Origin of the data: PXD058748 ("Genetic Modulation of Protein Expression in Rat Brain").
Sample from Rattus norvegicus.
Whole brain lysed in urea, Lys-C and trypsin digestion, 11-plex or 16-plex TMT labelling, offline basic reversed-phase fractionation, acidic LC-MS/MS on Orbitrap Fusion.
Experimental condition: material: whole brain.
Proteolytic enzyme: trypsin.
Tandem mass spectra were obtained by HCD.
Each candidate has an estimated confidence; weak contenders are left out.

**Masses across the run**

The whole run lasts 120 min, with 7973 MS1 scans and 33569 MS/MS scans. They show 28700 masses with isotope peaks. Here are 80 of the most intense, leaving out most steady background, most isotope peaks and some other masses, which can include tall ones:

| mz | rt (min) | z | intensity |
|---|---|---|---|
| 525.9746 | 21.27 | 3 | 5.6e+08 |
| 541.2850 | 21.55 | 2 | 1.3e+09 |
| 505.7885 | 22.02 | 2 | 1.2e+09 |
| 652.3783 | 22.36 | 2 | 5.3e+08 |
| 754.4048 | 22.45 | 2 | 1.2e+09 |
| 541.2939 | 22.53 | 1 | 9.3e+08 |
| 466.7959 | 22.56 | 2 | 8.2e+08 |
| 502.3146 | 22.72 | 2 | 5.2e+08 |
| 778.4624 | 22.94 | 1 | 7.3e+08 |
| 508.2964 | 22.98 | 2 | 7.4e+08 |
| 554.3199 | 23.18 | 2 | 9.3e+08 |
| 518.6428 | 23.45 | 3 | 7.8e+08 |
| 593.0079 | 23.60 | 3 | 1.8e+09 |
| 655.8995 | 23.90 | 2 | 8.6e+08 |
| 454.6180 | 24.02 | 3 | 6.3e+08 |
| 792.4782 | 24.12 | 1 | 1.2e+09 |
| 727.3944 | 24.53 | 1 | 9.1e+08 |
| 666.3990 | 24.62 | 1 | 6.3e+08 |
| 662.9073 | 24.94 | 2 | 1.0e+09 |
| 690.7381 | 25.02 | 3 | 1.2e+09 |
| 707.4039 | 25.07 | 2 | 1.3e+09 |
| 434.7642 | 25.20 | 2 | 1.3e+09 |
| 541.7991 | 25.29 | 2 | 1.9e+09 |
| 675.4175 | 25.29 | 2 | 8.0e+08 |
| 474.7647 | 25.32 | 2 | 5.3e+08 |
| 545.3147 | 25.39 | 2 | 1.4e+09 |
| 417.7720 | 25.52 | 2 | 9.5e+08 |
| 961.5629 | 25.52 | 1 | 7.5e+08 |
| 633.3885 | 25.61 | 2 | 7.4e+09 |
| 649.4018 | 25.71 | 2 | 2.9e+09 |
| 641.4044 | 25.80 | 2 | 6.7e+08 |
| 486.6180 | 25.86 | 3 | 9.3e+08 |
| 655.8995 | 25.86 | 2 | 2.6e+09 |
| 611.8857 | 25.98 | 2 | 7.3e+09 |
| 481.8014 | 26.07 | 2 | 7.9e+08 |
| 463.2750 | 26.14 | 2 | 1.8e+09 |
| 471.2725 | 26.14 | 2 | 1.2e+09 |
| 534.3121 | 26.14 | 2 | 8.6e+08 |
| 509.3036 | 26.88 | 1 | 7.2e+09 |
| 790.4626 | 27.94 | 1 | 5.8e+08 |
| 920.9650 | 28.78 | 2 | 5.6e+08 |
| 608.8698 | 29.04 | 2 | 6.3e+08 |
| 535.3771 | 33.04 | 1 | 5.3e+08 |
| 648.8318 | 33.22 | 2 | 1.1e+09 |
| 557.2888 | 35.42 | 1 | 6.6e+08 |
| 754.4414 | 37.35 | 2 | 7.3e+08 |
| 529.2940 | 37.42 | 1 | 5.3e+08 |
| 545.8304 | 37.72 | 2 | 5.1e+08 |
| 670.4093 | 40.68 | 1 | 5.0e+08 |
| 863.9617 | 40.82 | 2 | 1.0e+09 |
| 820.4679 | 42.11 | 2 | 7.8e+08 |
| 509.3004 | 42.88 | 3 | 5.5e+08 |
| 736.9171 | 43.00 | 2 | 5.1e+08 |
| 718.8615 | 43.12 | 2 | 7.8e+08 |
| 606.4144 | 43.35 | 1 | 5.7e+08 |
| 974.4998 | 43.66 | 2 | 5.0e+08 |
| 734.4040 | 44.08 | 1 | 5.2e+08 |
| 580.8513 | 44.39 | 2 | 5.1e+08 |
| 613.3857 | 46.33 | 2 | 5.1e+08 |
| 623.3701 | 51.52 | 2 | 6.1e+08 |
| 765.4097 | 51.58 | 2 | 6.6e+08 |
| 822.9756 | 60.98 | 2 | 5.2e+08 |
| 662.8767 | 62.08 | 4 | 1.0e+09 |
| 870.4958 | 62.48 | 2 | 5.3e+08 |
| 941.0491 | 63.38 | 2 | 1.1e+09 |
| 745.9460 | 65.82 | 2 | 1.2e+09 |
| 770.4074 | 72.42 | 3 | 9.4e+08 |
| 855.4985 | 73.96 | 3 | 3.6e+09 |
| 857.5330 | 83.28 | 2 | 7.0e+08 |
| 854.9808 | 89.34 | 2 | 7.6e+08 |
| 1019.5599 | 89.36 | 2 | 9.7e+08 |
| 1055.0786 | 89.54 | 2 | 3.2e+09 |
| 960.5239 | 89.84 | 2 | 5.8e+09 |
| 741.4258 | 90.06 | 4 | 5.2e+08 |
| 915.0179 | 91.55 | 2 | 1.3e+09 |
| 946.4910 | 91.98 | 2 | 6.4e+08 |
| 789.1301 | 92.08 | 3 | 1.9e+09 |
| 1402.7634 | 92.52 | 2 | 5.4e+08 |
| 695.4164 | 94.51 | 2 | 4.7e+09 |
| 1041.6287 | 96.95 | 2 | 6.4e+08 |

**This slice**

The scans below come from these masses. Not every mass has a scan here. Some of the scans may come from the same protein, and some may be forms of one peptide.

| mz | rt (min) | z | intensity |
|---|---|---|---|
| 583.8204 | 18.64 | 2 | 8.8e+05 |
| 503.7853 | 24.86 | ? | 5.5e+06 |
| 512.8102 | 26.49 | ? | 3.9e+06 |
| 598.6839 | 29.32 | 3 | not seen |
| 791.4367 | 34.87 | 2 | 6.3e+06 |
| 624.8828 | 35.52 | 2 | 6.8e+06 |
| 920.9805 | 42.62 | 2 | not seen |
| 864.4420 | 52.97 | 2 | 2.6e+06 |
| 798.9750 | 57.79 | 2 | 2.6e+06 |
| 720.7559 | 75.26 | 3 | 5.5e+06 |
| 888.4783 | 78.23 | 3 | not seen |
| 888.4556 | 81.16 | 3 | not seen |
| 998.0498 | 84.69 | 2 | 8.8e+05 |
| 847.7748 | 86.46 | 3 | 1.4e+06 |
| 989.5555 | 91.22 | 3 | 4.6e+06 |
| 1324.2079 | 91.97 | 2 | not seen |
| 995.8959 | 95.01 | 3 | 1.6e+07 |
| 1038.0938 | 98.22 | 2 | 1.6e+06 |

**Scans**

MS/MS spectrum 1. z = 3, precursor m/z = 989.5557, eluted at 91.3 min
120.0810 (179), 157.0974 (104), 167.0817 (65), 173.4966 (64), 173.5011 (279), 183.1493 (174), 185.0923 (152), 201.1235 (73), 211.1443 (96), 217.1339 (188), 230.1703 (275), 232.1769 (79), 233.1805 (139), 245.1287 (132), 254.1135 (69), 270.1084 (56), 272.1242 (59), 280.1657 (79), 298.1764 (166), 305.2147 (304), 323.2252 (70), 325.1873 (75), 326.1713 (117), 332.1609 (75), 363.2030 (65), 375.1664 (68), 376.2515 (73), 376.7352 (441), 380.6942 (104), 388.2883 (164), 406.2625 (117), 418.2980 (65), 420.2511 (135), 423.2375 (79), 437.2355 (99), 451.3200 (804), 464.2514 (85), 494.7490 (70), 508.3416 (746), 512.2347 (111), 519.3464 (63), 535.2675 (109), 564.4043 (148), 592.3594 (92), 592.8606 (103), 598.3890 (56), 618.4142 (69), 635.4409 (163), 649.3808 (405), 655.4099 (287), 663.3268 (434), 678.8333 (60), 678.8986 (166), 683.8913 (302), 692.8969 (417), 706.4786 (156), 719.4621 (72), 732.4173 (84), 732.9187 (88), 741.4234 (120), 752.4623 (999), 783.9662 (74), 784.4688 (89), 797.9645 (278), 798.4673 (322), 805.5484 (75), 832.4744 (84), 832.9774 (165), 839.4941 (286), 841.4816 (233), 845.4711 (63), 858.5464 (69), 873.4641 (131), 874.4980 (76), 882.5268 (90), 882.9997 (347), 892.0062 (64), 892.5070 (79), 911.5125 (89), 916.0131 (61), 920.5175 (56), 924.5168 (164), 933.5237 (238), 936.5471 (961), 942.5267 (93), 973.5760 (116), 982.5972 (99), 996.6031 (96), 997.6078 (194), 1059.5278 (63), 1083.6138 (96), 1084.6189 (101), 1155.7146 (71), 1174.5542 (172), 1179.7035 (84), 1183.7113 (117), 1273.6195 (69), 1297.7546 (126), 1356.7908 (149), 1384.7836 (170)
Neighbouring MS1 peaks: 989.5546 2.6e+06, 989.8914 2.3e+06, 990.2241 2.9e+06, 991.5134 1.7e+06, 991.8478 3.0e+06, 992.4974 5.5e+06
Possible peptides:
1) [TMTpro]-TRPGAVSPLNSPLSTTFPSPFGK[TMTpro] | secure, 99%
Assignments: {"451.3200": "y(1)", "508.3416": "y(2)", "655.4099": "y(3)", "752.4623": "y(4)", "376.7352": "y(4)^2+", "839.4941": "y(5)", "420.2511": "y(5)^2+", "936.5471": "y(6)", "1083.6138": "y(7)", "406.2625": "b(1)", "973.5760": "b(7)", "1183.7113": "b(9)", "592.3594": "b(9)^2+", "1297.7546": "b(10)", "649.3808": "b(10)^2+", "1384.7836": "b(11)", "692.8969": "b(11)^2+", "741.4234": "b(12)^2+", "797.9645": "b(13)^2+", "841.4816": "b(14)^2+", "892.0062": "b(15)^2+", "942.5267": "b(16)^2+", "683.8913": "b(11)-H2O^2+", "732.4173": "b(12)-H2O^2+", "832.4744": "b(14)-H2O^2+", "882.9997": "b(15)-H2O^2+", "933.5237": "b(16)-H2O^2+", "1155.7146": "a(9)", "1356.7908": "a(11)", "157.0974": "int SP-CO", "167.0817": "int SP-H2O", "183.1493": "int PL-CO", "185.0923": "int SP", "201.1235": "int LS", "211.1443": "int PL", "217.1339": "int FP-CO", "245.1287": "int FP", "280.1657": "int SPL-H2O", "298.1764": "int SPL", "325.1873": "int PLN", "332.1609": "int FPS", "120.0810": "F immonium", "305.2147": "tag ion", "592.8606": "b(9)^2+ 13C", "732.9187": "b(12)-H2O^2+ 13C", "798.4673": "b(13)^2+ 13C", "832.9774": "b(14)-H2O^2+ 13C", "892.5070": "b(15)^2+ 13C", "1084.6189": "y(7) 13C"}

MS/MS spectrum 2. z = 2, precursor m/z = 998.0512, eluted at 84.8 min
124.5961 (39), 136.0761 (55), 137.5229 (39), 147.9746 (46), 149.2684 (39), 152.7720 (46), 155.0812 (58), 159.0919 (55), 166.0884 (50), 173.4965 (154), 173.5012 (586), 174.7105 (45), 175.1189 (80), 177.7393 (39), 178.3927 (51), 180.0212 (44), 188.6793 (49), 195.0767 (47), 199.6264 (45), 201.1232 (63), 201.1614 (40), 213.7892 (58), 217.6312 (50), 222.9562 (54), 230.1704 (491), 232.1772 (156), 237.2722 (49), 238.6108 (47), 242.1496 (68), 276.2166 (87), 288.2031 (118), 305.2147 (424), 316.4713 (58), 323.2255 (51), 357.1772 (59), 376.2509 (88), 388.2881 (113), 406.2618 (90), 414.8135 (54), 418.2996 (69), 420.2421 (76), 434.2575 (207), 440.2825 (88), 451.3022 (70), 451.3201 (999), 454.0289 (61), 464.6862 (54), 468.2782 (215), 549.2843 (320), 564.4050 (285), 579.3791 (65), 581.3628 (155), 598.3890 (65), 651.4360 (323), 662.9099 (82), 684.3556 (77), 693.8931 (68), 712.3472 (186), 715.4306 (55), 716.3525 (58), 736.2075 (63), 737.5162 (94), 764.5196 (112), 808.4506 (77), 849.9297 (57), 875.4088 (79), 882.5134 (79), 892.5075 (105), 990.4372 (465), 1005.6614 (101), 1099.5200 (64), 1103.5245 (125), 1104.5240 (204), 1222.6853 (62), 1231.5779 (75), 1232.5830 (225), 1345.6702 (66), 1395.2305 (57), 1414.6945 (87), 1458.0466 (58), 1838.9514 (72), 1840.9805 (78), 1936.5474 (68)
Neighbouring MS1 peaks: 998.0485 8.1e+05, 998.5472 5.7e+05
Possible peptides:
1) [TMTpro]-EDYYDIQLSIK[TMTpro] | secure, 99%
Assignments: {"451.3201": "y(1)", "564.4050": "y(2)", "651.4360": "y(3)", "764.5196": "y(4)", "1005.6614": "y(6)", "434.2575": "b(1)", "549.2843": "b(2)", "712.3472": "b(3)", "875.4088": "b(4)", "990.4372": "b(5)", "1103.5245": "b(6)", "1231.5779": "b(7)", "406.2618": "a(1)", "684.3556": "a(3)", "357.1772": "int DIQ", "136.0761": "Y immonium", "305.2147": "tag ion"}

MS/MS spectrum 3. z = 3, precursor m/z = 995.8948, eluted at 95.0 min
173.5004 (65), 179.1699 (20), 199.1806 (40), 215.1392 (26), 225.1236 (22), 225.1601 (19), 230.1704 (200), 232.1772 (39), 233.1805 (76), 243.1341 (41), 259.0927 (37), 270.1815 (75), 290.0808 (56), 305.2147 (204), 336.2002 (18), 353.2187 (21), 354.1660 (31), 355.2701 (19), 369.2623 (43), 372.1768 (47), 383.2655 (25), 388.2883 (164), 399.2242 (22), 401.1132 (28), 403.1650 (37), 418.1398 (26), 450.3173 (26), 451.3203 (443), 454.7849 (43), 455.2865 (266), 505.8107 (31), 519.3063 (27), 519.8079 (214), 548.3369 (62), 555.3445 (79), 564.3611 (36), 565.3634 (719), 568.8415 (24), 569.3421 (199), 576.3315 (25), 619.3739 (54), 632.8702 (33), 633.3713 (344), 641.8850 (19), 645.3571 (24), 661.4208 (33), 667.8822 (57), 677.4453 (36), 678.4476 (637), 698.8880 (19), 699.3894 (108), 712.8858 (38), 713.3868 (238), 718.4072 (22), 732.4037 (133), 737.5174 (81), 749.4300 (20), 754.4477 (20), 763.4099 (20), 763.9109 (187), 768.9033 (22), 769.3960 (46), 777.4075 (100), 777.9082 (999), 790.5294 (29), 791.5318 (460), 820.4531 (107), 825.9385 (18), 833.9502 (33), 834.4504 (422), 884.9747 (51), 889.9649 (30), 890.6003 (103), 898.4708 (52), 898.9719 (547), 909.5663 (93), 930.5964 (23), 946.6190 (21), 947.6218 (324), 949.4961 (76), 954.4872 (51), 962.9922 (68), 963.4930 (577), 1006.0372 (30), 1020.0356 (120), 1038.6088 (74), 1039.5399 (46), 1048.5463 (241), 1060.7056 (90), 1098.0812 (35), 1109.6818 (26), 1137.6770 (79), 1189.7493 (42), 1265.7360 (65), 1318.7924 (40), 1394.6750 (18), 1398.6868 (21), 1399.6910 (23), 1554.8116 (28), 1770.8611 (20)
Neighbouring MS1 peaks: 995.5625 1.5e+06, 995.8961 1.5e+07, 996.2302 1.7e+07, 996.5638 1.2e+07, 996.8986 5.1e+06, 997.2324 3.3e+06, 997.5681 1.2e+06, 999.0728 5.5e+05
Possible peptides:
1) [TMTpro]-K[TMTpro]GDEVQC[Carbamidomethyl]EIEELGVIINK[TMTpro] | secure, 99%
Assignments: {"451.3203": "y(1)", "565.3634": "y(2)", "678.4476": "y(3)", "791.5318": "y(4)", "890.6003": "y(5)", "947.6218": "y(6)", "1060.7056": "y(7)", "1189.7493": "y(8)", "1318.7924": "y(9)", "737.5174": "b(1)", "369.2623": "b(1)^2+", "909.5663": "b(3)", "455.2865": "b(3)^2+", "1038.6088": "b(4)", "519.8079": "b(4)^2+", "1137.6770": "b(5)", "569.3421": "b(5)^2+", "1265.7360": "b(6)", "633.3713": "b(6)^2+", "713.3868": "b(7)^2+", "1554.8116": "b(8)", "777.9082": "b(8)^2+", "834.4504": "b(9)^2+", "898.9719": "b(10)^2+", "963.4930": "b(11)^2+", "1020.0356": "b(12)^2+", "1048.5463": "b(13)^2+", "1098.0812": "b(14)^2+", "548.3369": "y(2)-NH3", "661.4208": "y(3)-NH3", "930.5964": "y(6)-NH3", "768.9033": "b(8)-H2O^2+", "769.3960": "b(8)-NH3^2+", "825.9385": "b(9)-NH3^2+", "889.9649": "b(10)-H2O^2+", "954.4872": "b(11)-H2O^2+", "1039.5399": "b(13)-H2O^2+", "1109.6818": "a(5)", "215.1392": "int EI-CO", "225.1236": "int EI-H2O", "243.1341": "int EI", "259.0927": "int EE", "270.1815": "int LGV", "290.0808": "int C[Carbamidomethyl]E", "354.1660": "int EIE-H2O", "372.1768": "int EIE", "383.2655": "int LGVI", "399.2242": "int ELGV", "403.1650": "int C[Carbamidomethyl]EI", "418.1398": "int QC[Carbamidomethyl]E", "305.2147": "tag ion"}

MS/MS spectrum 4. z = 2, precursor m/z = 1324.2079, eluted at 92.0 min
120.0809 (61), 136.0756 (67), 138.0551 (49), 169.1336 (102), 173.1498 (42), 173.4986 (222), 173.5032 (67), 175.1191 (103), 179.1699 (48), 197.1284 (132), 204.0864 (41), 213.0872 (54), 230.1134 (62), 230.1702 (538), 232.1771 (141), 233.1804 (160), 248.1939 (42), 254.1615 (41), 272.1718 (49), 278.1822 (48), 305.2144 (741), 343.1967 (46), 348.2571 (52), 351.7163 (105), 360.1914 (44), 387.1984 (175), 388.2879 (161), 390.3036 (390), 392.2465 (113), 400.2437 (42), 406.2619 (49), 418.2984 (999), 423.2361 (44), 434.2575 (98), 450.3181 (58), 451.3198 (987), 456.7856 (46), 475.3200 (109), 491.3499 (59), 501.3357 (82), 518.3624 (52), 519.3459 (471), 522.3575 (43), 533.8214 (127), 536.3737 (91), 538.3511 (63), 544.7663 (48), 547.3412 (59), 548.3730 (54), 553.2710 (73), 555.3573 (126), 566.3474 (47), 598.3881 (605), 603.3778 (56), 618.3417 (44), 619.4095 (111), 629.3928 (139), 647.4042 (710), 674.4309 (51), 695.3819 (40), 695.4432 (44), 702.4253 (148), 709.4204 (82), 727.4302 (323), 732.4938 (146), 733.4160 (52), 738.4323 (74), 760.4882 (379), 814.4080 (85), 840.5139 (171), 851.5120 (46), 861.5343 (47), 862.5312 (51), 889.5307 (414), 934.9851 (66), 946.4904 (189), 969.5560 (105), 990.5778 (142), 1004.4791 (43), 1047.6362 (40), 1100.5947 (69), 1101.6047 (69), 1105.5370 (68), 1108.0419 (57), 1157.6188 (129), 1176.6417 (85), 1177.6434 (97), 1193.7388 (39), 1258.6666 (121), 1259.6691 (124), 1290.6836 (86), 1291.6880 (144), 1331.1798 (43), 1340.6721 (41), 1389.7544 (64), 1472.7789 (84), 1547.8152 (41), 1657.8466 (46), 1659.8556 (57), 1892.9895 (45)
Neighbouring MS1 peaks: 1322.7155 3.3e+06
Possible peptides:
1) [TMTpro]-LTQIETGENVTGMELEFK[TMTpro] | secure, 99%
Assignments: {"451.3198": "y(1)", "598.3881": "y(2)", "727.4302": "y(3)", "840.5139": "y(4)", "969.5560": "y(5)", "1100.5947": "y(6)", "1157.6188": "y(7)", "1258.6666": "y(8)", "1657.8466": "y(12)", "418.2984": "b(1)", "519.3459": "b(2)", "647.4042": "b(3)", "760.4882": "b(4)", "889.5307": "b(5)", "990.5778": "b(6)", "1176.6417": "b(8)", "1290.6836": "b(9)", "1389.7544": "b(10)", "1547.8152": "b(12)", "709.4204": "y(3)-H2O", "501.3357": "b(2)-H2O", "629.3928": "b(3)-H2O", "1472.7789": "b(11)-H2O", "390.3036": "a(1)", "491.3499": "a(2)", "619.4095": "a(3)", "732.4938": "a(4)", "861.5343": "a(5)", "230.1134": "int TQ", "343.1967": "int TQI", "120.0809": "F immonium", "305.2144": "tag ion", "862.5312": "a(5) 13C", "1101.6047": "y(6) 13C", "1177.6434": "b(8) 13C", "1259.6691": "y(8) 13C"}

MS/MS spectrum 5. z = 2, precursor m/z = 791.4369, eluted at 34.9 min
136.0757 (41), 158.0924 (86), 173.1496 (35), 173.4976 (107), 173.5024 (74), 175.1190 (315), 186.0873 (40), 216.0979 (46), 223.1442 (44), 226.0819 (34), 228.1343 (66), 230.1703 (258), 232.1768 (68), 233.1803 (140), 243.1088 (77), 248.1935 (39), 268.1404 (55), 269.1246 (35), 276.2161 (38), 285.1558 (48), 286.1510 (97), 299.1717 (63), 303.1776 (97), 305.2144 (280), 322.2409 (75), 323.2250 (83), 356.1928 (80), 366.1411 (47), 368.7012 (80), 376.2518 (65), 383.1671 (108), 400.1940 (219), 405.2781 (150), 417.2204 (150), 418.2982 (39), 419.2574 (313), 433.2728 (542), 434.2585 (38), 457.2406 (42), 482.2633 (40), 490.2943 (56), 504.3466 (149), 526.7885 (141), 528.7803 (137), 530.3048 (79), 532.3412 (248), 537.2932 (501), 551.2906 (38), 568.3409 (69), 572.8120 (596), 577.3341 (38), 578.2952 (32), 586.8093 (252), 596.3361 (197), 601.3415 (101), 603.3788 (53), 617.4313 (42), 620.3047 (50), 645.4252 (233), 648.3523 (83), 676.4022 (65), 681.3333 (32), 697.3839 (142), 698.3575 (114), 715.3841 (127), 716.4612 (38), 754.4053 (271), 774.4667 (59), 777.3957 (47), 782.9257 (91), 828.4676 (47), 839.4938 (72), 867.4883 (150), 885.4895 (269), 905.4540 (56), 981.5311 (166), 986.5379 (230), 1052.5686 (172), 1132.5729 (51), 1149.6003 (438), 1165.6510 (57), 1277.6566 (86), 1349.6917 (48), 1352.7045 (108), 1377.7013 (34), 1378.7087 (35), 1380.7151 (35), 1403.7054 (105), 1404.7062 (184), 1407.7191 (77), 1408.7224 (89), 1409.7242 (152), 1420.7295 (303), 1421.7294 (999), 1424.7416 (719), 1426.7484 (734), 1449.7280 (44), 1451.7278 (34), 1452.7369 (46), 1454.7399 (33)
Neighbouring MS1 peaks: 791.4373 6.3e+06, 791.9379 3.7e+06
Possible peptides:
1) [TMTpro]-QYTGINAINQR | secure, 99%
Assignments: {"175.1190": "y(1)", "303.1776": "y(2)", "417.2204": "y(3)", "530.3048": "y(4)", "601.3415": "y(5)", "715.3841": "y(6)", "828.4676": "y(7)", "885.4895": "y(8)", "986.5379": "y(9)", "1149.6003": "y(10)", "433.2728": "b(1)", "596.3361": "b(2)", "697.3839": "b(3)", "754.4053": "b(4)", "867.4883": "b(5)", "981.5311": "b(6)", "1052.5686": "b(7)", "1165.6510": "b(8)", "158.0924": "y(1)-NH3", "286.1510": "y(2)-NH3", "400.1940": "y(3)-NH3", "698.3575": "y(6)-NH3", "1132.5729": "y(10)-NH3", "405.2781": "a(1)", "568.3409": "a(2)", "839.4938": "a(5)", "782.9257": "precursor-NH3^2+", "285.1558": "int GIN", "299.1717": "int INA", "356.1928": "int INQ", "136.0757": "Y immonium", "305.2144": "tag ion"}

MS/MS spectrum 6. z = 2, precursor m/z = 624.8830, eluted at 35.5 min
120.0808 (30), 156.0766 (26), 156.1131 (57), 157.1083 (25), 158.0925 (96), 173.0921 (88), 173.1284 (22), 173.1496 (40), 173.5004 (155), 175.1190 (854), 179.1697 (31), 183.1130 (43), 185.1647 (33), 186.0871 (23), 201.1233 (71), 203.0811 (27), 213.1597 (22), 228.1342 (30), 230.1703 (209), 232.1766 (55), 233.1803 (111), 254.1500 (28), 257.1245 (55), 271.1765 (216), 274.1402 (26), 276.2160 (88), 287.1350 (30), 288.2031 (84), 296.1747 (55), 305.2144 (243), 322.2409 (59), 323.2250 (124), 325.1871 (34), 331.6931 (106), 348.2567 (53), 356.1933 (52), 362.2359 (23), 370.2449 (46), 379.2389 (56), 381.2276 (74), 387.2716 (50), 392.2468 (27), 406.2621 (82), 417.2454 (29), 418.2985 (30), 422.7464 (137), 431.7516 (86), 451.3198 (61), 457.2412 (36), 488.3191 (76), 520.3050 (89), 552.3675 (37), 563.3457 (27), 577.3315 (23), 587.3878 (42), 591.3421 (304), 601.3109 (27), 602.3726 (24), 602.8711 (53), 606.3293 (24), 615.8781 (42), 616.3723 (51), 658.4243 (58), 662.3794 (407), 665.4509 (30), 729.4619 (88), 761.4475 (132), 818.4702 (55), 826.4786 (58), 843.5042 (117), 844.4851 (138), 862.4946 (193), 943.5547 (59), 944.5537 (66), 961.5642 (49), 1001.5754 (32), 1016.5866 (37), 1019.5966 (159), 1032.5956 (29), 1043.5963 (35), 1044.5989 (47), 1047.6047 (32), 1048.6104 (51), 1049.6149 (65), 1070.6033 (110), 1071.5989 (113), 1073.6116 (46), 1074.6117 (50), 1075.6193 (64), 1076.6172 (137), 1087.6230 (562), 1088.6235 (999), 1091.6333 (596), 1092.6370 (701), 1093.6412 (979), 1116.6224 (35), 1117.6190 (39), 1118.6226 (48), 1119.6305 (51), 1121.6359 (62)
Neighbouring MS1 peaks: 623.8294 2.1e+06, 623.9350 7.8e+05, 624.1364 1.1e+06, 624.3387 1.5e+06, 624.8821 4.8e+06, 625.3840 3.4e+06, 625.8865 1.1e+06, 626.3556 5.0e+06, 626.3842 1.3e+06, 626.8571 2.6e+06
Possible peptides:
1) [TMTpro]-TNALGSILR | probable, 95%
Assignments: {"175.1190": "y(1)", "288.2031": "y(2)", "488.3191": "y(4)", "658.4243": "y(6)", "729.4619": "y(7)", "843.5042": "y(8)", "406.2621": "b(1)", "520.3050": "b(2)", "591.3421": "b(3)", "761.4475": "b(5)", "961.5642": "b(7)", "157.1083": "y(1)-H2O", "158.0925": "y(1)-NH3", "271.1765": "y(2)-NH3", "826.4786": "y(8)-NH3", "943.5547": "b(7)-H2O", "563.3457": "a(3)", "615.8781": "precursor-H2O^2+", "616.3723": "precursor-NH3^2+", "356.1933": "int NALG", "305.2144": "tag ion", "944.5537": "b(7)-H2O 13C"}

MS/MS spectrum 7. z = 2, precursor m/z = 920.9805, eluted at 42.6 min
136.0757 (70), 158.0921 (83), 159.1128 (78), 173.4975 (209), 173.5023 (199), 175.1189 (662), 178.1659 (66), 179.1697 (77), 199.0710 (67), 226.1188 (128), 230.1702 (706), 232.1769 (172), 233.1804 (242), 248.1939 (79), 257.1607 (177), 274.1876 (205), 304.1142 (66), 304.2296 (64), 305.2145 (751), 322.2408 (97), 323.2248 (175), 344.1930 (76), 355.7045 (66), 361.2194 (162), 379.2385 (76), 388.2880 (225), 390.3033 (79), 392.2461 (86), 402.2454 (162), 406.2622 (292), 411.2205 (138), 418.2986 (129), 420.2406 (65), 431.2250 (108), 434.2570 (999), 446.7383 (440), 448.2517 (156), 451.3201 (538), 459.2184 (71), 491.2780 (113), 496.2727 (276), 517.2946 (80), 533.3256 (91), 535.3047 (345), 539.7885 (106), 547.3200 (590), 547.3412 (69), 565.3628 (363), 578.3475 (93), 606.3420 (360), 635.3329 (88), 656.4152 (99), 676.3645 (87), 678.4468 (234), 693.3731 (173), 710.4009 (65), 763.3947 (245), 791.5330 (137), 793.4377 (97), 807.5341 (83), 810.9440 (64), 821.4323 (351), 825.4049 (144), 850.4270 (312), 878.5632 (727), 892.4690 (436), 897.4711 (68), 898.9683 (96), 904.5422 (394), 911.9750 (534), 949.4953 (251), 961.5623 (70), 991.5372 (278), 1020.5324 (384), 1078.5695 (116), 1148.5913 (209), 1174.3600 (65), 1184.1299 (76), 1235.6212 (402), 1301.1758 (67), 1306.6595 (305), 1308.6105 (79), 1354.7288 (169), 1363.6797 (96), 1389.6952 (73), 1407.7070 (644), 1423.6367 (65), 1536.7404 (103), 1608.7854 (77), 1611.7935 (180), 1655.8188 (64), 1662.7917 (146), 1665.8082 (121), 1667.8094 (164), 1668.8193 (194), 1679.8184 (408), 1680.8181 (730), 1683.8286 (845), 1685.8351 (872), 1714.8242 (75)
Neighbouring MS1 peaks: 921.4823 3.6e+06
Possible peptides:
1) [TMTpro]-ETASQAVSSEVSSVR | secure, 99%
Assignments: {"175.1189": "y(1)", "274.1876": "y(2)", "361.2194": "y(3)", "448.2517": "y(4)", "547.3200": "y(5)", "676.3645": "y(6)", "763.3947": "y(7)", "850.4270": "y(8)", "949.4953": "y(9)", "1020.5324": "y(10)", "1148.5913": "y(11)", "1235.6212": "y(12)", "1306.6595": "y(13)", "1407.7070": "y(14)", "434.2570": "b(1)", "535.3047": "b(2)", "606.3420": "b(3)", "693.3731": "b(4)", "821.4323": "b(5)", "892.4690": "b(6)", "991.5372": "b(7)", "1078.5695": "b(8)", "158.0921": "y(1)-NH3", "257.1607": "y(2)-NH3", "344.1930": "y(3)-NH3", "431.2250": "y(4)-NH3", "1389.6952": "y(14)-H2O", "517.2946": "b(2)-H2O", "406.2622": "a(1)", "578.3475": "a(3)", "793.4377": "a(5)", "911.9750": "precursor-H2O^2+", "304.1142": "int SSE", "305.2145": "tag ion"}

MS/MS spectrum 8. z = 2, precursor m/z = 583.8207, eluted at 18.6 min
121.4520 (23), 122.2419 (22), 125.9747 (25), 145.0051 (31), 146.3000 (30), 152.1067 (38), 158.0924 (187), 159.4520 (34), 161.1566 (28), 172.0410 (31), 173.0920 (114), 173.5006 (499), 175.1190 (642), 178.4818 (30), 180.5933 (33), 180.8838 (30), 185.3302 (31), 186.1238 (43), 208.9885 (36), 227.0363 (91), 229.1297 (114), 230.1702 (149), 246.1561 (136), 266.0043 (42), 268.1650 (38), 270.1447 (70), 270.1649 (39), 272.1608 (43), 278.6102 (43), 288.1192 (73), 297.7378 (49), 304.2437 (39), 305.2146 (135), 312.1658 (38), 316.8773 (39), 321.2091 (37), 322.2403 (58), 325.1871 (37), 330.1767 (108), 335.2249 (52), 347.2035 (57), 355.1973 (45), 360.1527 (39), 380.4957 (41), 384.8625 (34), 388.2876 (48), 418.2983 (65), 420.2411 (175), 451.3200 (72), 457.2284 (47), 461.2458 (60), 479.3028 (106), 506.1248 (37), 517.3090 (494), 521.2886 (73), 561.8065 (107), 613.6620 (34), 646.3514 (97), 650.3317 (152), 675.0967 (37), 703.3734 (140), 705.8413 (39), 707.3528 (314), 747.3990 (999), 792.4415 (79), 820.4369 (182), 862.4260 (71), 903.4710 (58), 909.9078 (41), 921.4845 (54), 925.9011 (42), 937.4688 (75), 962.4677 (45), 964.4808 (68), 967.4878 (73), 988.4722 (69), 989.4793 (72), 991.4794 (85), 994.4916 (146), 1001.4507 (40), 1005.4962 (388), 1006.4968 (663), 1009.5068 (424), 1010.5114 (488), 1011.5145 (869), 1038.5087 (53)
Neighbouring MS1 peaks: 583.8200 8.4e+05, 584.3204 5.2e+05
Possible peptides:
1) [TMTpro]-DTEGLTAR | secure, 99%
Assignments: {"175.1190": "y(1)", "246.1561": "y(2)", "347.2035": "y(3)", "517.3090": "y(5)", "646.3514": "y(6)", "747.3990": "y(7)", "420.2411": "b(1)", "521.2886": "b(2)", "650.3317": "b(3)", "707.3528": "b(4)", "820.4369": "b(5)", "921.4845": "b(6)", "158.0924": "y(1)-NH3", "229.1297": "y(2)-NH3", "330.1767": "y(3)-NH3", "903.4710": "b(6)-H2O", "792.4415": "a(5)", "272.1608": "int GLT", "288.1192": "int TEG", "305.2146": "tag ion"}

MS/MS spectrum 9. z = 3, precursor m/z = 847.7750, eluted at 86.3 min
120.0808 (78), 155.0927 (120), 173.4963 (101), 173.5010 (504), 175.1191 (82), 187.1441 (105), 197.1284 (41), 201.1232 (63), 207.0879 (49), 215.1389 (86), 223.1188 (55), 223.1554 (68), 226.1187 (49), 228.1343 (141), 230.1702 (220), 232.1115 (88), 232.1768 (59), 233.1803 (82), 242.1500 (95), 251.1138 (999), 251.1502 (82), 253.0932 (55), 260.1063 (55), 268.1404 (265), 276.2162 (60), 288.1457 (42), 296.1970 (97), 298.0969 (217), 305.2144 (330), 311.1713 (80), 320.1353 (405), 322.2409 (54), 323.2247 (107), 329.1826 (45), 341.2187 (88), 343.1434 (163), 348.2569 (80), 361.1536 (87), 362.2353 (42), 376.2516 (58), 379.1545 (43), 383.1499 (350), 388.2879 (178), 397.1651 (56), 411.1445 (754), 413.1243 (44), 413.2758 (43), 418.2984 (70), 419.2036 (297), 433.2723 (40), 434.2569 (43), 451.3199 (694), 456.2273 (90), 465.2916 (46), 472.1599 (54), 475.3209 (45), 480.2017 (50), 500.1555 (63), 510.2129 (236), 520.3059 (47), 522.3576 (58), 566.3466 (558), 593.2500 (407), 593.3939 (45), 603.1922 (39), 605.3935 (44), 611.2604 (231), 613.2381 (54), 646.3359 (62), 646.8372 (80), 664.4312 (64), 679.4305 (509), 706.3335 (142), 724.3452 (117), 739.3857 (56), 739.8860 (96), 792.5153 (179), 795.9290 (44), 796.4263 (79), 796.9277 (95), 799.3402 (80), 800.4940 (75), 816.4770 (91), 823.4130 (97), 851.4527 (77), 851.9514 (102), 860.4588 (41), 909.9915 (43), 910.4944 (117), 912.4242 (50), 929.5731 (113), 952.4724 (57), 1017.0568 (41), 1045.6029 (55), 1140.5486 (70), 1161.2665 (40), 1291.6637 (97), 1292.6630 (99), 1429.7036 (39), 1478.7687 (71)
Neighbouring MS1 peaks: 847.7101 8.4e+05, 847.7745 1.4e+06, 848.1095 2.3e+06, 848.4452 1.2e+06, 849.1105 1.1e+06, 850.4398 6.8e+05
Possible peptides:
1) [Acetyl]-AHC[Carbamidomethyl]VTLVQLSVSC[Carbamidomethyl]DHLIDK[TMTpro] | secure, 99%
Assignments: {"451.3199": "y(1)", "566.3466": "y(2)", "679.4305": "y(3)", "792.5153": "y(4)", "929.5731": "y(5)", "465.2916": "y(5)^2+", "1291.6637": "y(8)", "646.3359": "y(8)^2+", "739.3857": "y(10)^2+", "795.9290": "y(11)^2+", "251.1138": "b(2)", "411.1445": "b(3)", "510.2129": "b(4)", "611.2604": "b(5)", "724.3452": "b(6)", "823.4130": "b(7)", "593.2500": "b(5)-H2O", "706.3335": "b(6)-H2O", "223.1188": "a(2)", "383.1499": "a(3)", "187.1441": "int TL-CO", "197.1284": "int TL-H2O", "201.1232": "int VT", "215.1389": "int TL", "223.1554": "int HL-CO", "228.1343": "int VQ", "232.1115": "int C[Carbamidomethyl]V-CO", "242.1500": "int QL", "251.1502": "int HL", "253.0932": "int DH", "260.1063": "int C[Carbamidomethyl]V", "298.0969": "int HC[Carbamidomethyl]", "311.1713": "int QLS-H2O", "329.1826": "int QLS", "341.2187": "int LVQ", "343.1434": "int C[Carbamidomethyl]VT-H2O", "361.1536": "int C[Carbamidomethyl]VT", "397.1651": "int HC[Carbamidomethyl]V", "413.1243": "int C[Carbamidomethyl]DH", "413.2758": "int VTLV", "500.1555": "int SC[Carbamidomethyl]DH", "305.2144": "tag ion", "646.8372": "y(8)^2+ 13C", "739.8860": "y(10)^2+ 13C", "796.4263": "y(11)^2+ 13C", "796.9277": "y(11)^2+ 13C2", "1292.6630": "y(8) 13C"}

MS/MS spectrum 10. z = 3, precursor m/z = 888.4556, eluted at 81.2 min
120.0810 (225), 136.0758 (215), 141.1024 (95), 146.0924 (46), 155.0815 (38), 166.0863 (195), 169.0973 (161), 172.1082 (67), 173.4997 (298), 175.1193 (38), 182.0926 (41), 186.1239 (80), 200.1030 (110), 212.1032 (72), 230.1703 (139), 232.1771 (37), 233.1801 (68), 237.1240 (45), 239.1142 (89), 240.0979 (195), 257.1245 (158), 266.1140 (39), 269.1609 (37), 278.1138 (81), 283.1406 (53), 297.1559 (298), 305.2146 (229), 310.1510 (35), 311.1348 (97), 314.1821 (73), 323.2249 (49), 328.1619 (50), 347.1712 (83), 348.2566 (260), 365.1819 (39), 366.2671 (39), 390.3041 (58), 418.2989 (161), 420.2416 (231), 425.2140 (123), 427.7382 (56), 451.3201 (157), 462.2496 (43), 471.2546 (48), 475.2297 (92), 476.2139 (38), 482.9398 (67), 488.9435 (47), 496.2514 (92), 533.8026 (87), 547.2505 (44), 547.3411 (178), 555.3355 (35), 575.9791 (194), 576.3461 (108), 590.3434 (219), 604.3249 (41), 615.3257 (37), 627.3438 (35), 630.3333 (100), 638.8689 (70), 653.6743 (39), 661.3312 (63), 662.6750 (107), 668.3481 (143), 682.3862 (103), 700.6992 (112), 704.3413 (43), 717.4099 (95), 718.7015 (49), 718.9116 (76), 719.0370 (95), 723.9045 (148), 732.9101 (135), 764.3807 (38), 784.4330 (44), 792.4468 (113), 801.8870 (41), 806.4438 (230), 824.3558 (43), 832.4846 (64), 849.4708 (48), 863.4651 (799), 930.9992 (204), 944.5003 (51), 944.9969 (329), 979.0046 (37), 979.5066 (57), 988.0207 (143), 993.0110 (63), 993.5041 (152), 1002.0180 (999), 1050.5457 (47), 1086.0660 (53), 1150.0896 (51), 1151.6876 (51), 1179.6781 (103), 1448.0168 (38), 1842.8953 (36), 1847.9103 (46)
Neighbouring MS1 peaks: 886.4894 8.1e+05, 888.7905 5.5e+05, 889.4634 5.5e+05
Possible peptides:
1) [TMTpro]-LEERPHLPSTFNYNPAQQAF | secure, 99%
Assignments: {"166.0863": "y(1)", "237.1240": "y(2)", "365.1819": "y(3)", "661.3312": "y(6)", "418.2989": "b(1)", "547.3411": "b(2)", "832.4846": "b(4)", "533.8026": "b(6)^2+", "1179.6781": "b(7)", "590.3434": "b(7)^2+", "638.8689": "b(8)^2+", "682.3862": "b(9)^2+", "732.9101": "b(10)^2+", "806.4438": "b(11)^2+", "863.4651": "b(12)^2+", "944.9969": "b(13)^2+", "1002.0180": "b(14)^2+", "1050.5457": "b(15)^2+", "1086.0660": "b(16)^2+", "1150.0896": "b(17)^2+", "347.1712": "y(3)-H2O", "475.2297": "y(4)-H2O", "476.2139": "y(4)-NH3", "547.2505": "y(5)-NH3", "723.9045": "b(10)-H2O^2+", "993.0110": "b(14)-H2O^2+", "993.5041": "b(14)-NH3^2+", "390.3041": "a(1)", "1151.6876": "a(7)", "141.1024": "int PA-CO", "169.0973": "int PA", "172.1082": "int AQ-CO", "200.1030": "int AQ", "212.1032": "int NP", "257.1245": "int QQ", "278.1138": "int NY", "283.1406": "int NPA", "297.1559": "int PAQ", "328.1619": "int AQQ", "425.2140": "int PAQQ", "496.2514": "int PAQQA", "120.0810": "F immonium", "136.0758": "Y immonium", "305.2146": "tag ion"}

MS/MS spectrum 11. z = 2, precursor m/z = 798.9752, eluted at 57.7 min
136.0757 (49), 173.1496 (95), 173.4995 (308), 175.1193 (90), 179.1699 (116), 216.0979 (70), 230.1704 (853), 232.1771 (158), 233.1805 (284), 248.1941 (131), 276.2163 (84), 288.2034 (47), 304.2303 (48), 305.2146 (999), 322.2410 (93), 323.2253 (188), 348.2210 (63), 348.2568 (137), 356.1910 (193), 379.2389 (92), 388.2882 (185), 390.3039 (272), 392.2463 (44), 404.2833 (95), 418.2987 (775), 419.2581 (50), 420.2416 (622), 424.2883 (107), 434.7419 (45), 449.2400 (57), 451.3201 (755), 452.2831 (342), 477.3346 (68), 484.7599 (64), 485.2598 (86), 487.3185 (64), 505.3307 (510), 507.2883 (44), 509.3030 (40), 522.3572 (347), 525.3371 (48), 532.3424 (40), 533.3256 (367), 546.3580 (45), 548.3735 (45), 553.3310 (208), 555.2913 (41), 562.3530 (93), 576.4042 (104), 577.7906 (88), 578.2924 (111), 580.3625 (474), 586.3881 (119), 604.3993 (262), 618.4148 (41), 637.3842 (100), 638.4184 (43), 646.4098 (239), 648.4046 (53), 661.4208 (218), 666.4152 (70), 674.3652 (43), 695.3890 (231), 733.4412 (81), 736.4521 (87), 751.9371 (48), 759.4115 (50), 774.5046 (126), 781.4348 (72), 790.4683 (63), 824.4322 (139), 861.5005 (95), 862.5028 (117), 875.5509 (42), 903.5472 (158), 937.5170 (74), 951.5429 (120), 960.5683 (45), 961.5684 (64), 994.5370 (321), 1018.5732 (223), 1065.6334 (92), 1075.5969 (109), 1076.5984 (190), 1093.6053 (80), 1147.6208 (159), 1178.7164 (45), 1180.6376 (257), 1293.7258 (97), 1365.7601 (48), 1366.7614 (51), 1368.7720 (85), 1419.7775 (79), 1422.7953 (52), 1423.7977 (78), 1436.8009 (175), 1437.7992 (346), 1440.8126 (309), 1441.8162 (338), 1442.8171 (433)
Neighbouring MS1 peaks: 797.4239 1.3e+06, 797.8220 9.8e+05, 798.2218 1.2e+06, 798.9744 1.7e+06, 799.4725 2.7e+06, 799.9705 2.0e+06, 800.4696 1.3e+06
Possible peptides:
1) [TMTpro]-DIISQVDAK[TMTpro] | probable, 95%
Assignments: {"451.3201": "y(1)", "522.3572": "y(2)", "637.3842": "y(3)", "736.4521": "y(4)", "951.5429": "y(6)", "420.2416": "b(1)", "533.3256": "b(2)", "646.4098": "b(3)", "733.4412": "b(4)", "861.5005": "b(5)", "960.5683": "b(6)", "1075.5969": "b(7)", "392.2463": "a(1)", "505.3307": "a(2)", "618.4148": "a(3)", "790.4683": "precursor-NH3^2+", "305.2146": "tag ion"}

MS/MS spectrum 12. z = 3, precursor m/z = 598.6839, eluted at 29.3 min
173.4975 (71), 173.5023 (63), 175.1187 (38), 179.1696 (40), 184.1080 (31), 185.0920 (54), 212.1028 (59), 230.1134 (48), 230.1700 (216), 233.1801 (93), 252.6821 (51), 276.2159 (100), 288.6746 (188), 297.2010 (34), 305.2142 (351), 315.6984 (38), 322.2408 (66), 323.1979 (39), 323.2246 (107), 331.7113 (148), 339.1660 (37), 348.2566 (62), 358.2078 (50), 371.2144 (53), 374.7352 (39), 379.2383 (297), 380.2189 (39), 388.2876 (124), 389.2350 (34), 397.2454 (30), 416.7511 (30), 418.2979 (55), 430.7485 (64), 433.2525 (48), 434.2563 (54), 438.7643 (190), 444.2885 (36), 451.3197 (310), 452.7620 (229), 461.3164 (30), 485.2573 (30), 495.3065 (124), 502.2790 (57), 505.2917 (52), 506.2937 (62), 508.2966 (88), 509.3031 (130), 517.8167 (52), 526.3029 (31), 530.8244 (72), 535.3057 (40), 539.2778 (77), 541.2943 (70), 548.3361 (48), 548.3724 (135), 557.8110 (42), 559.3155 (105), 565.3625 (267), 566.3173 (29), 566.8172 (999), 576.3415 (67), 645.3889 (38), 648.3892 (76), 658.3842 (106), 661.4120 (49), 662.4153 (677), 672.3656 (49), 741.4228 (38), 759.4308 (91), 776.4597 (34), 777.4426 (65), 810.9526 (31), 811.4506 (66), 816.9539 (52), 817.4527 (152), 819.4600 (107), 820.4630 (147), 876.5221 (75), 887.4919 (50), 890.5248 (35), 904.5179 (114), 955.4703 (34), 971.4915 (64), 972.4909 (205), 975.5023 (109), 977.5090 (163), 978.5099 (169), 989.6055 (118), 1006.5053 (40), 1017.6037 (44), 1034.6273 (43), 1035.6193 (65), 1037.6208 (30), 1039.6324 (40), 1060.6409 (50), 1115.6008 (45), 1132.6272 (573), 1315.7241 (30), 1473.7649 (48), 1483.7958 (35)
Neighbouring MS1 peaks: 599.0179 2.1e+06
Possible peptides:
1) [TMTpro]-RDVTQLDPNK[TMTpro] | secure, 99%
Assignments: {"451.3197": "y(1)", "565.3625": "y(2)", "662.4153": "y(3)", "331.7113": "y(3)^2+", "777.4426": "y(4)", "890.5248": "y(5)", "461.3164": "b(1)", "576.3415": "b(2)", "288.6746": "b(2)^2+", "776.4597": "b(4)", "904.5179": "b(5)", "452.7620": "b(5)^2+", "1017.6037": "b(6)", "509.3031": "b(6)^2+", "1132.6272": "b(7)", "566.8172": "b(7)^2+", "672.3656": "b(9)^2+", "548.3361": "y(2)-NH3", "645.3889": "y(3)-NH3", "323.1979": "y(3)-NH3^2+", "1315.7241": "y(9)-H2O", "559.3155": "b(2)-NH3", "658.3842": "b(3)-NH3", "759.4308": "b(4)-NH3", "380.2189": "b(4)-NH3^2+", "887.4919": "b(5)-NH3", "1115.6008": "b(7)-NH3", "557.8110": "b(7)-H2O^2+", "876.5221": "a(5)", "989.6055": "a(6)", "184.1080": "int PN-CO", "212.1028": "int PN", "230.1134": "int TQ", "305.2142": "tag ion"}

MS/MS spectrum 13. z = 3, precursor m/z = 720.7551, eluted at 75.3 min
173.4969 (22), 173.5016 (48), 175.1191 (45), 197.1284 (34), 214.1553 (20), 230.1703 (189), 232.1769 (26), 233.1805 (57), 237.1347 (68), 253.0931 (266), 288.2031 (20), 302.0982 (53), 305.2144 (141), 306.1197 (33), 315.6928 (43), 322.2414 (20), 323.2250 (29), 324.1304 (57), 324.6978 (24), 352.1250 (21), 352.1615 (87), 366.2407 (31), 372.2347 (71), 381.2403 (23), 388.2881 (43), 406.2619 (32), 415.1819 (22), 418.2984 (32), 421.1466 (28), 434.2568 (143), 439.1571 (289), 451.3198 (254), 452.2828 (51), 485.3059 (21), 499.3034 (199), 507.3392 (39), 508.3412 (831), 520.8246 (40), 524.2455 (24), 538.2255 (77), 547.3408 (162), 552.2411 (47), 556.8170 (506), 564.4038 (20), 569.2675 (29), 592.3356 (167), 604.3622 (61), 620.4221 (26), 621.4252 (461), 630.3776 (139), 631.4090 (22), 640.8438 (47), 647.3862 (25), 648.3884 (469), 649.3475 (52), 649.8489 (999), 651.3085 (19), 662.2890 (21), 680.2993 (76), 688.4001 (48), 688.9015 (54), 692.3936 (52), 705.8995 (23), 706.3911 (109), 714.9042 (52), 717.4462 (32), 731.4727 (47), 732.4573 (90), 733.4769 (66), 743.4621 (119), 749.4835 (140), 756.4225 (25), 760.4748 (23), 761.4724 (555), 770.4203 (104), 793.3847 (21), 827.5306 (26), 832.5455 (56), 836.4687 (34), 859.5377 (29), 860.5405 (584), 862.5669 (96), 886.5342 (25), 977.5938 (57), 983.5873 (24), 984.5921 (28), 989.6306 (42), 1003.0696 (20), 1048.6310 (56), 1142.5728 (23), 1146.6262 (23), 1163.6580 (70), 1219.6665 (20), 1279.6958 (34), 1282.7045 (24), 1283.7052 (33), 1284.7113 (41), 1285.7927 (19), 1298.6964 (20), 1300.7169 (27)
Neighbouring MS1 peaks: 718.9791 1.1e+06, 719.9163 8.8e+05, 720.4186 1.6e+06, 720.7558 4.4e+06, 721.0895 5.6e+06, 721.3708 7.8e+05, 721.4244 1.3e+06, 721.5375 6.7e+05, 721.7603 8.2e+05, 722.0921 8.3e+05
Possible peptides:
1) [TMTpro]-EITIVHDADLQIGK[TMTpro] | secure, 99%
Assignments: {"451.3198": "y(1)", "508.3412": "y(2)", "621.4252": "y(3)", "749.4835": "y(4)", "862.5669": "y(5)", "977.5938": "y(6)", "1048.6310": "y(7)", "1163.6580": "y(8)", "1300.7169": "y(9)", "434.2568": "b(1)", "547.3408": "b(2)", "648.3884": "b(3)", "761.4724": "b(4)", "860.5405": "b(5)", "499.3034": "b(6)^2+", "556.8170": "b(7)^2+", "592.3356": "b(8)^2+", "1298.6964": "b(9)", "649.8489": "b(9)^2+", "706.3911": "b(10)^2+", "770.4203": "b(11)^2+", "731.4727": "y(4)-H2O", "732.4573": "y(4)-NH3", "1146.6262": "y(8)-NH3", "1282.7045": "y(9)-H2O", "630.3776": "b(3)-H2O", "743.4621": "b(4)-H2O", "640.8438": "b(9)-H2O^2+", "406.2619": "a(1)", "733.4769": "a(4)", "832.5455": "a(5)", "237.1347": "int VH", "253.0931": "int HD", "302.0982": "int DAD", "324.1304": "int HDA", "352.1615": "int VHD", "415.1819": "int DADL", "439.1571": "int HDAD", "305.2144": "tag ion", "1283.7052": "y(9)-H2O 13C", "1284.7113": "y(9)-H2O 13C2"}

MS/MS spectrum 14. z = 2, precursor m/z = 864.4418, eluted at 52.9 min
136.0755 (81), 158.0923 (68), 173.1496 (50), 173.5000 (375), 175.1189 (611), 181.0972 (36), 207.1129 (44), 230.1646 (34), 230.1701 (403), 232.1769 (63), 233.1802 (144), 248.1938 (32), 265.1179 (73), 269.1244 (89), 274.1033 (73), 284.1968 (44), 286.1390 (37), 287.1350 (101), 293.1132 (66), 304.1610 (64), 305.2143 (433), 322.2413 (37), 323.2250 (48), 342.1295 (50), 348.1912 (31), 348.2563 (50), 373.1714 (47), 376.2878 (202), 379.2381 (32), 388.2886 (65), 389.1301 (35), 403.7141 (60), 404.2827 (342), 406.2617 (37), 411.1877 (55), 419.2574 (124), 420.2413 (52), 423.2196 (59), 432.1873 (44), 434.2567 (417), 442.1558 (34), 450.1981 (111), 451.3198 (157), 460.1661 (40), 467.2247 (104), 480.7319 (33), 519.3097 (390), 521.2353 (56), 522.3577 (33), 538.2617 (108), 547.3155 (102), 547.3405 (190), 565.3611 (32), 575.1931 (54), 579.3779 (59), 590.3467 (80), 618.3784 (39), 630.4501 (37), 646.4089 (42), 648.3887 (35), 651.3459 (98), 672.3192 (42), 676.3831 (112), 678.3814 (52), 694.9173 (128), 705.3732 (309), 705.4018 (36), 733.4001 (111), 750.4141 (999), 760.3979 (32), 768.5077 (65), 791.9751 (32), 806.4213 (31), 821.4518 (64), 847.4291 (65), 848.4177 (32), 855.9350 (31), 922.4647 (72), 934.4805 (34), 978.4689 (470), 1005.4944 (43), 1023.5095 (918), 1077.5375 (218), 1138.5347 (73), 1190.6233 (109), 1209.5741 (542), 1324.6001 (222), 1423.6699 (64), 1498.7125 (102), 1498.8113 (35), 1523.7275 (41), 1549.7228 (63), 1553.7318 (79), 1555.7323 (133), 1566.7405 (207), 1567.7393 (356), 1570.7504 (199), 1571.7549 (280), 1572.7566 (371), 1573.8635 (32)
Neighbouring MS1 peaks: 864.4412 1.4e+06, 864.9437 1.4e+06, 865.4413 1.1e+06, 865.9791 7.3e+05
Possible peptides:
1) [TMTpro]-VDADTGDVLAYER | secure, 99%
Assignments: {"175.1189": "y(1)", "304.1610": "y(2)", "467.2247": "y(3)", "538.2617": "y(4)", "651.3459": "y(5)", "750.4141": "y(6)", "922.4647": "y(8)", "1023.5095": "y(9)", "1138.5347": "y(10)", "1209.5741": "y(11)", "1324.6001": "y(12)", "404.2827": "b(1)", "519.3097": "b(2)", "590.3467": "b(3)", "705.3732": "b(4)", "806.4213": "b(5)", "978.4689": "b(7)", "1077.5375": "b(8)", "1190.6233": "b(9)", "158.0923": "y(1)-NH3", "287.1350": "y(2)-NH3", "450.1981": "y(3)-NH3", "521.2353": "y(4)-NH3", "847.4291": "y(7)-H2O", "848.4177": "y(7)-NH3", "1005.4944": "y(9)-H2O", "376.2878": "a(1)", "855.9350": "precursor-NH3^2+", "265.1179": "int YE-CO", "274.1033": "int DTG", "284.1968": "int VLA", "293.1132": "int YE", "348.1912": "int LAY", "373.1714": "int TGDV", "389.1301": "int DTGD", "136.0755": "Y immonium", "305.2143": "tag ion"}

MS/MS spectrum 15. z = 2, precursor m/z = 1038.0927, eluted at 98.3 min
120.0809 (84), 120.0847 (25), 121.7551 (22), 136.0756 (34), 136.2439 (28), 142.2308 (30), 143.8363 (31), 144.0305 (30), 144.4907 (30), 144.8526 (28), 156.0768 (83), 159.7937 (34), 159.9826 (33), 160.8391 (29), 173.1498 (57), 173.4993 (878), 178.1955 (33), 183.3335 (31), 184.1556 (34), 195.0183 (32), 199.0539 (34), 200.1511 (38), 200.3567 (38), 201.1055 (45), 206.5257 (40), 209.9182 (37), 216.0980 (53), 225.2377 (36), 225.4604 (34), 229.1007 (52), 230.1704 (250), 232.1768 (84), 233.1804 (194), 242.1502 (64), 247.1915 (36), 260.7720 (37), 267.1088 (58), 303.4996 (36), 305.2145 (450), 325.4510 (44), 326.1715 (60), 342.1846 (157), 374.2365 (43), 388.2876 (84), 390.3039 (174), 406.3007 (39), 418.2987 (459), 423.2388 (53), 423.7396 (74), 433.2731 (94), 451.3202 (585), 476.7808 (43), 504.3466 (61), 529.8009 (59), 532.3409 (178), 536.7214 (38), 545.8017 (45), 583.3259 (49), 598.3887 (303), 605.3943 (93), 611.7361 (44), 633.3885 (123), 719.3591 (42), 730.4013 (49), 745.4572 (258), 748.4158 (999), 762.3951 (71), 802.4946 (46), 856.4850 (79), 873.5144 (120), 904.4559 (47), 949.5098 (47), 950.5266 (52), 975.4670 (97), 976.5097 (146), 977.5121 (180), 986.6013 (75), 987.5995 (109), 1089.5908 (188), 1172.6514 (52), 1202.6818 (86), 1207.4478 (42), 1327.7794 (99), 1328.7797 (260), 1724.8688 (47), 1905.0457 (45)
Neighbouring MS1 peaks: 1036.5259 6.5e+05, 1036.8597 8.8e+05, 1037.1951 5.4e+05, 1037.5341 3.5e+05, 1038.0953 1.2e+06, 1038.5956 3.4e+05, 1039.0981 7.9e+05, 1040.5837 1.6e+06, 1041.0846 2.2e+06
Possible peptides:
1) [TMTpro]-LNTDPMLLQFFK[TMTpro] | secure, 99%
Assignments: {"451.3202": "y(1)", "598.3887": "y(2)", "745.4572": "y(3)", "873.5144": "y(4)", "986.6013": "y(5)", "1327.7794": "y(8)", "418.2987": "b(1)", "532.3409": "b(2)", "633.3885": "b(3)", "748.4158": "b(4)", "976.5097": "b(6)", "1089.5908": "b(7)", "1202.6818": "b(8)", "856.4850": "y(4)-NH3", "730.4013": "b(4)-H2O", "390.3039": "a(1)", "504.3466": "a(2)", "605.3943": "a(3)", "201.1055": "int PM-CO", "216.0980": "int NT", "229.1007": "int PM", "242.1502": "int LQ", "342.1846": "int PML", "583.3259": "int PMLLQ", "120.0809": "F immonium", "305.2145": "tag ion", "977.5121": "b(6) 13C"}

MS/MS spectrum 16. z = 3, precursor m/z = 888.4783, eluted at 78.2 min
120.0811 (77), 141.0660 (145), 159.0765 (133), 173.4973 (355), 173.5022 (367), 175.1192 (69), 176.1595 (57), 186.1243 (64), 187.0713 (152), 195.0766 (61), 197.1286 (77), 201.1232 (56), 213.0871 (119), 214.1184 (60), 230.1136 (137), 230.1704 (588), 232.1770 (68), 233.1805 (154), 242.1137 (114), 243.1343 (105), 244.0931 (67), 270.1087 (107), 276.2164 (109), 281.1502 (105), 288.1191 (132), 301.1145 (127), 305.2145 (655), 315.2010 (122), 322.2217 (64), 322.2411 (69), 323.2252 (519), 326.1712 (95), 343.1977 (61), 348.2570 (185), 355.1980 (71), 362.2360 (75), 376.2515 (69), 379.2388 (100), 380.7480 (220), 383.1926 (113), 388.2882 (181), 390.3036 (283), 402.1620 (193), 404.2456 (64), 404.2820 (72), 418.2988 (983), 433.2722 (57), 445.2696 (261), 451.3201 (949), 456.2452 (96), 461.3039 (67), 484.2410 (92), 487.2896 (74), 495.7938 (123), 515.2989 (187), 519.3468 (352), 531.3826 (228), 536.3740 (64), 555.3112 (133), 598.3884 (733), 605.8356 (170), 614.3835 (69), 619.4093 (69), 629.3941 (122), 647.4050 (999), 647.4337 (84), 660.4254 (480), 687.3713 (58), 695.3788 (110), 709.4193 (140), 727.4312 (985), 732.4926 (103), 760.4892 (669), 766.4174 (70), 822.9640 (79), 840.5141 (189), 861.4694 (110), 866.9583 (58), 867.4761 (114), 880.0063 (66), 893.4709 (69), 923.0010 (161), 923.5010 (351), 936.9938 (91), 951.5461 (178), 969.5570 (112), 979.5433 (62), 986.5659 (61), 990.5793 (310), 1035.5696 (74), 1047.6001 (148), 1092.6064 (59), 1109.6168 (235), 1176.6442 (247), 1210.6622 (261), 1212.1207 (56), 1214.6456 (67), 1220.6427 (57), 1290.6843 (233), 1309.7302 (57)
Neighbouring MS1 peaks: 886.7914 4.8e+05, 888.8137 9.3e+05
Against scan 4, the neutral mass is about 16.01 Da heavier. Recurring here: that scan's b(6), b(8), b(9), y(1), y(2), y(3), y(4) and y(5).
Possible peptides:
1) [TMTpro]-LTQIETGENVTGM[Oxidation]ELEFK[TMTpro] | secure, 99%
Assignments: {"451.3201": "y(1)", "598.3884": "y(2)", "727.4312": "y(3)", "840.5141": "y(4)", "969.5570": "y(5)", "687.3713": "y(9)^2+", "418.2988": "b(1)", "519.3468": "b(2)", "647.4050": "b(3)", "760.4892": "b(4)", "990.5793": "b(6)", "1047.6001": "b(7)", "1176.6442": "b(8)", "1290.6843": "b(9)", "709.4193": "y(3)-H2O", "951.5461": "y(5)-H2O", "1109.6168": "y(7)-CH4SO", "1210.6622": "y(8)-CH4SO", "1309.7302": "y(9)-CH4SO", "629.3941": "b(3)-H2O", "390.3036": "a(1)", "619.4093": "a(3)", "732.4926": "a(4)", "141.0660": "int TG-H2O", "159.0765": "int TG", "186.1243": "int NV-CO", "187.0713": "int GE", "201.1232": "int VT", "214.1184": "int NV", "230.1136": "int TQ", "243.1343": "int IE", "244.0931": "int EN", "270.1087": "int ETG-H2O", "288.1191": "int ETG", "301.1145": "int GEN", "343.1977": "int TQI", "402.1620": "int TGEN", "120.0811": "F immonium", "305.2145": "tag ion"}

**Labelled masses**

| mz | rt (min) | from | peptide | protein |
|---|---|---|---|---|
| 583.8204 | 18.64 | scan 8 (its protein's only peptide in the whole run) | [TMTpro]-DTEGLTAR | Ints4 (rests on one peptide) |
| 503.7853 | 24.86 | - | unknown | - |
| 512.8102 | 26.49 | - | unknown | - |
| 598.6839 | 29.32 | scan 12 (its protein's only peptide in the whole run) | [TMTpro]-RDVTQLDPNK[TMTpro] | Faf1 (rests on one peptide) |
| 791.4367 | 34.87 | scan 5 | [TMTpro]-QYTGINAINQR | Actr3b |
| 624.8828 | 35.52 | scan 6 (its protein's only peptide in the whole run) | [TMTpro]-TNALGSILR | Nars2 (rests on one peptide) |
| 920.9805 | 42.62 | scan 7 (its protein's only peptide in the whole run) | [TMTpro]-ETASQAVSSEVSSVR | Ppp4r2 (rests on one peptide) |
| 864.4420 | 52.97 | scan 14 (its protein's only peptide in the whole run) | [TMTpro]-VDADTGDVLAYER | Cdh5 (rests on one peptide) |
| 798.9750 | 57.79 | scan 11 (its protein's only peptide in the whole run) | [TMTpro]-DIISQVDAK[TMTpro] | Arhgef18 (rests on one peptide) |
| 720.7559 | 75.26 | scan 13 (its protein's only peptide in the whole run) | [TMTpro]-EITIVHDADLQIGK[TMTpro] | Ildr2 (rests on one peptide) |
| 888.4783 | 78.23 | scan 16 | [TMTpro]-LTQIETGENVTGM[Oxidation]ELEFK[TMTpro] | Ptprd |
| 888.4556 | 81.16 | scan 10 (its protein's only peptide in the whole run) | [TMTpro]-LEERPHLPSTFNYNPAQQAF | Cnot2 (rests on one peptide) |
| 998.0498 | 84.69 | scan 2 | [TMTpro]-EDYYDIQLSIK[TMTpro] | Usp7 |
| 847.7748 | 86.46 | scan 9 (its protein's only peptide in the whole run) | [Acetyl]-AHC[Carbamidomethyl]VTLVQLSVSC[Carbamidomethyl]DHLIDK[TMTpro] | Cpne1 (rests on one peptide) |
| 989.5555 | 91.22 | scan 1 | [TMTpro]-TRPGAVSPLNSPLSTTFPSPFGK[TMTpro] | Trio |
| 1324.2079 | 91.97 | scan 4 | [TMTpro]-LTQIETGENVTGMELEFK[TMTpro] | Ptprd |
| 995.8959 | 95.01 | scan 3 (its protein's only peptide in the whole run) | [TMTpro]-K[TMTpro]GDEVQC[Carbamidomethyl]EIEELGVIINK[TMTpro] | Fahd2a (rests on one peptide) |
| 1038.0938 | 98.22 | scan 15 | [TMTpro]-LNTDPMLLQFFK[TMTpro] | Usp7 |

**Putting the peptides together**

- Scans 2 and 15: 2 peptides of Ubiquitin carboxyl-terminal hydrolase 7 (Usp7, Q4VSI4). These scans cover residues 346-356 and 831-842 of its 1103 residues.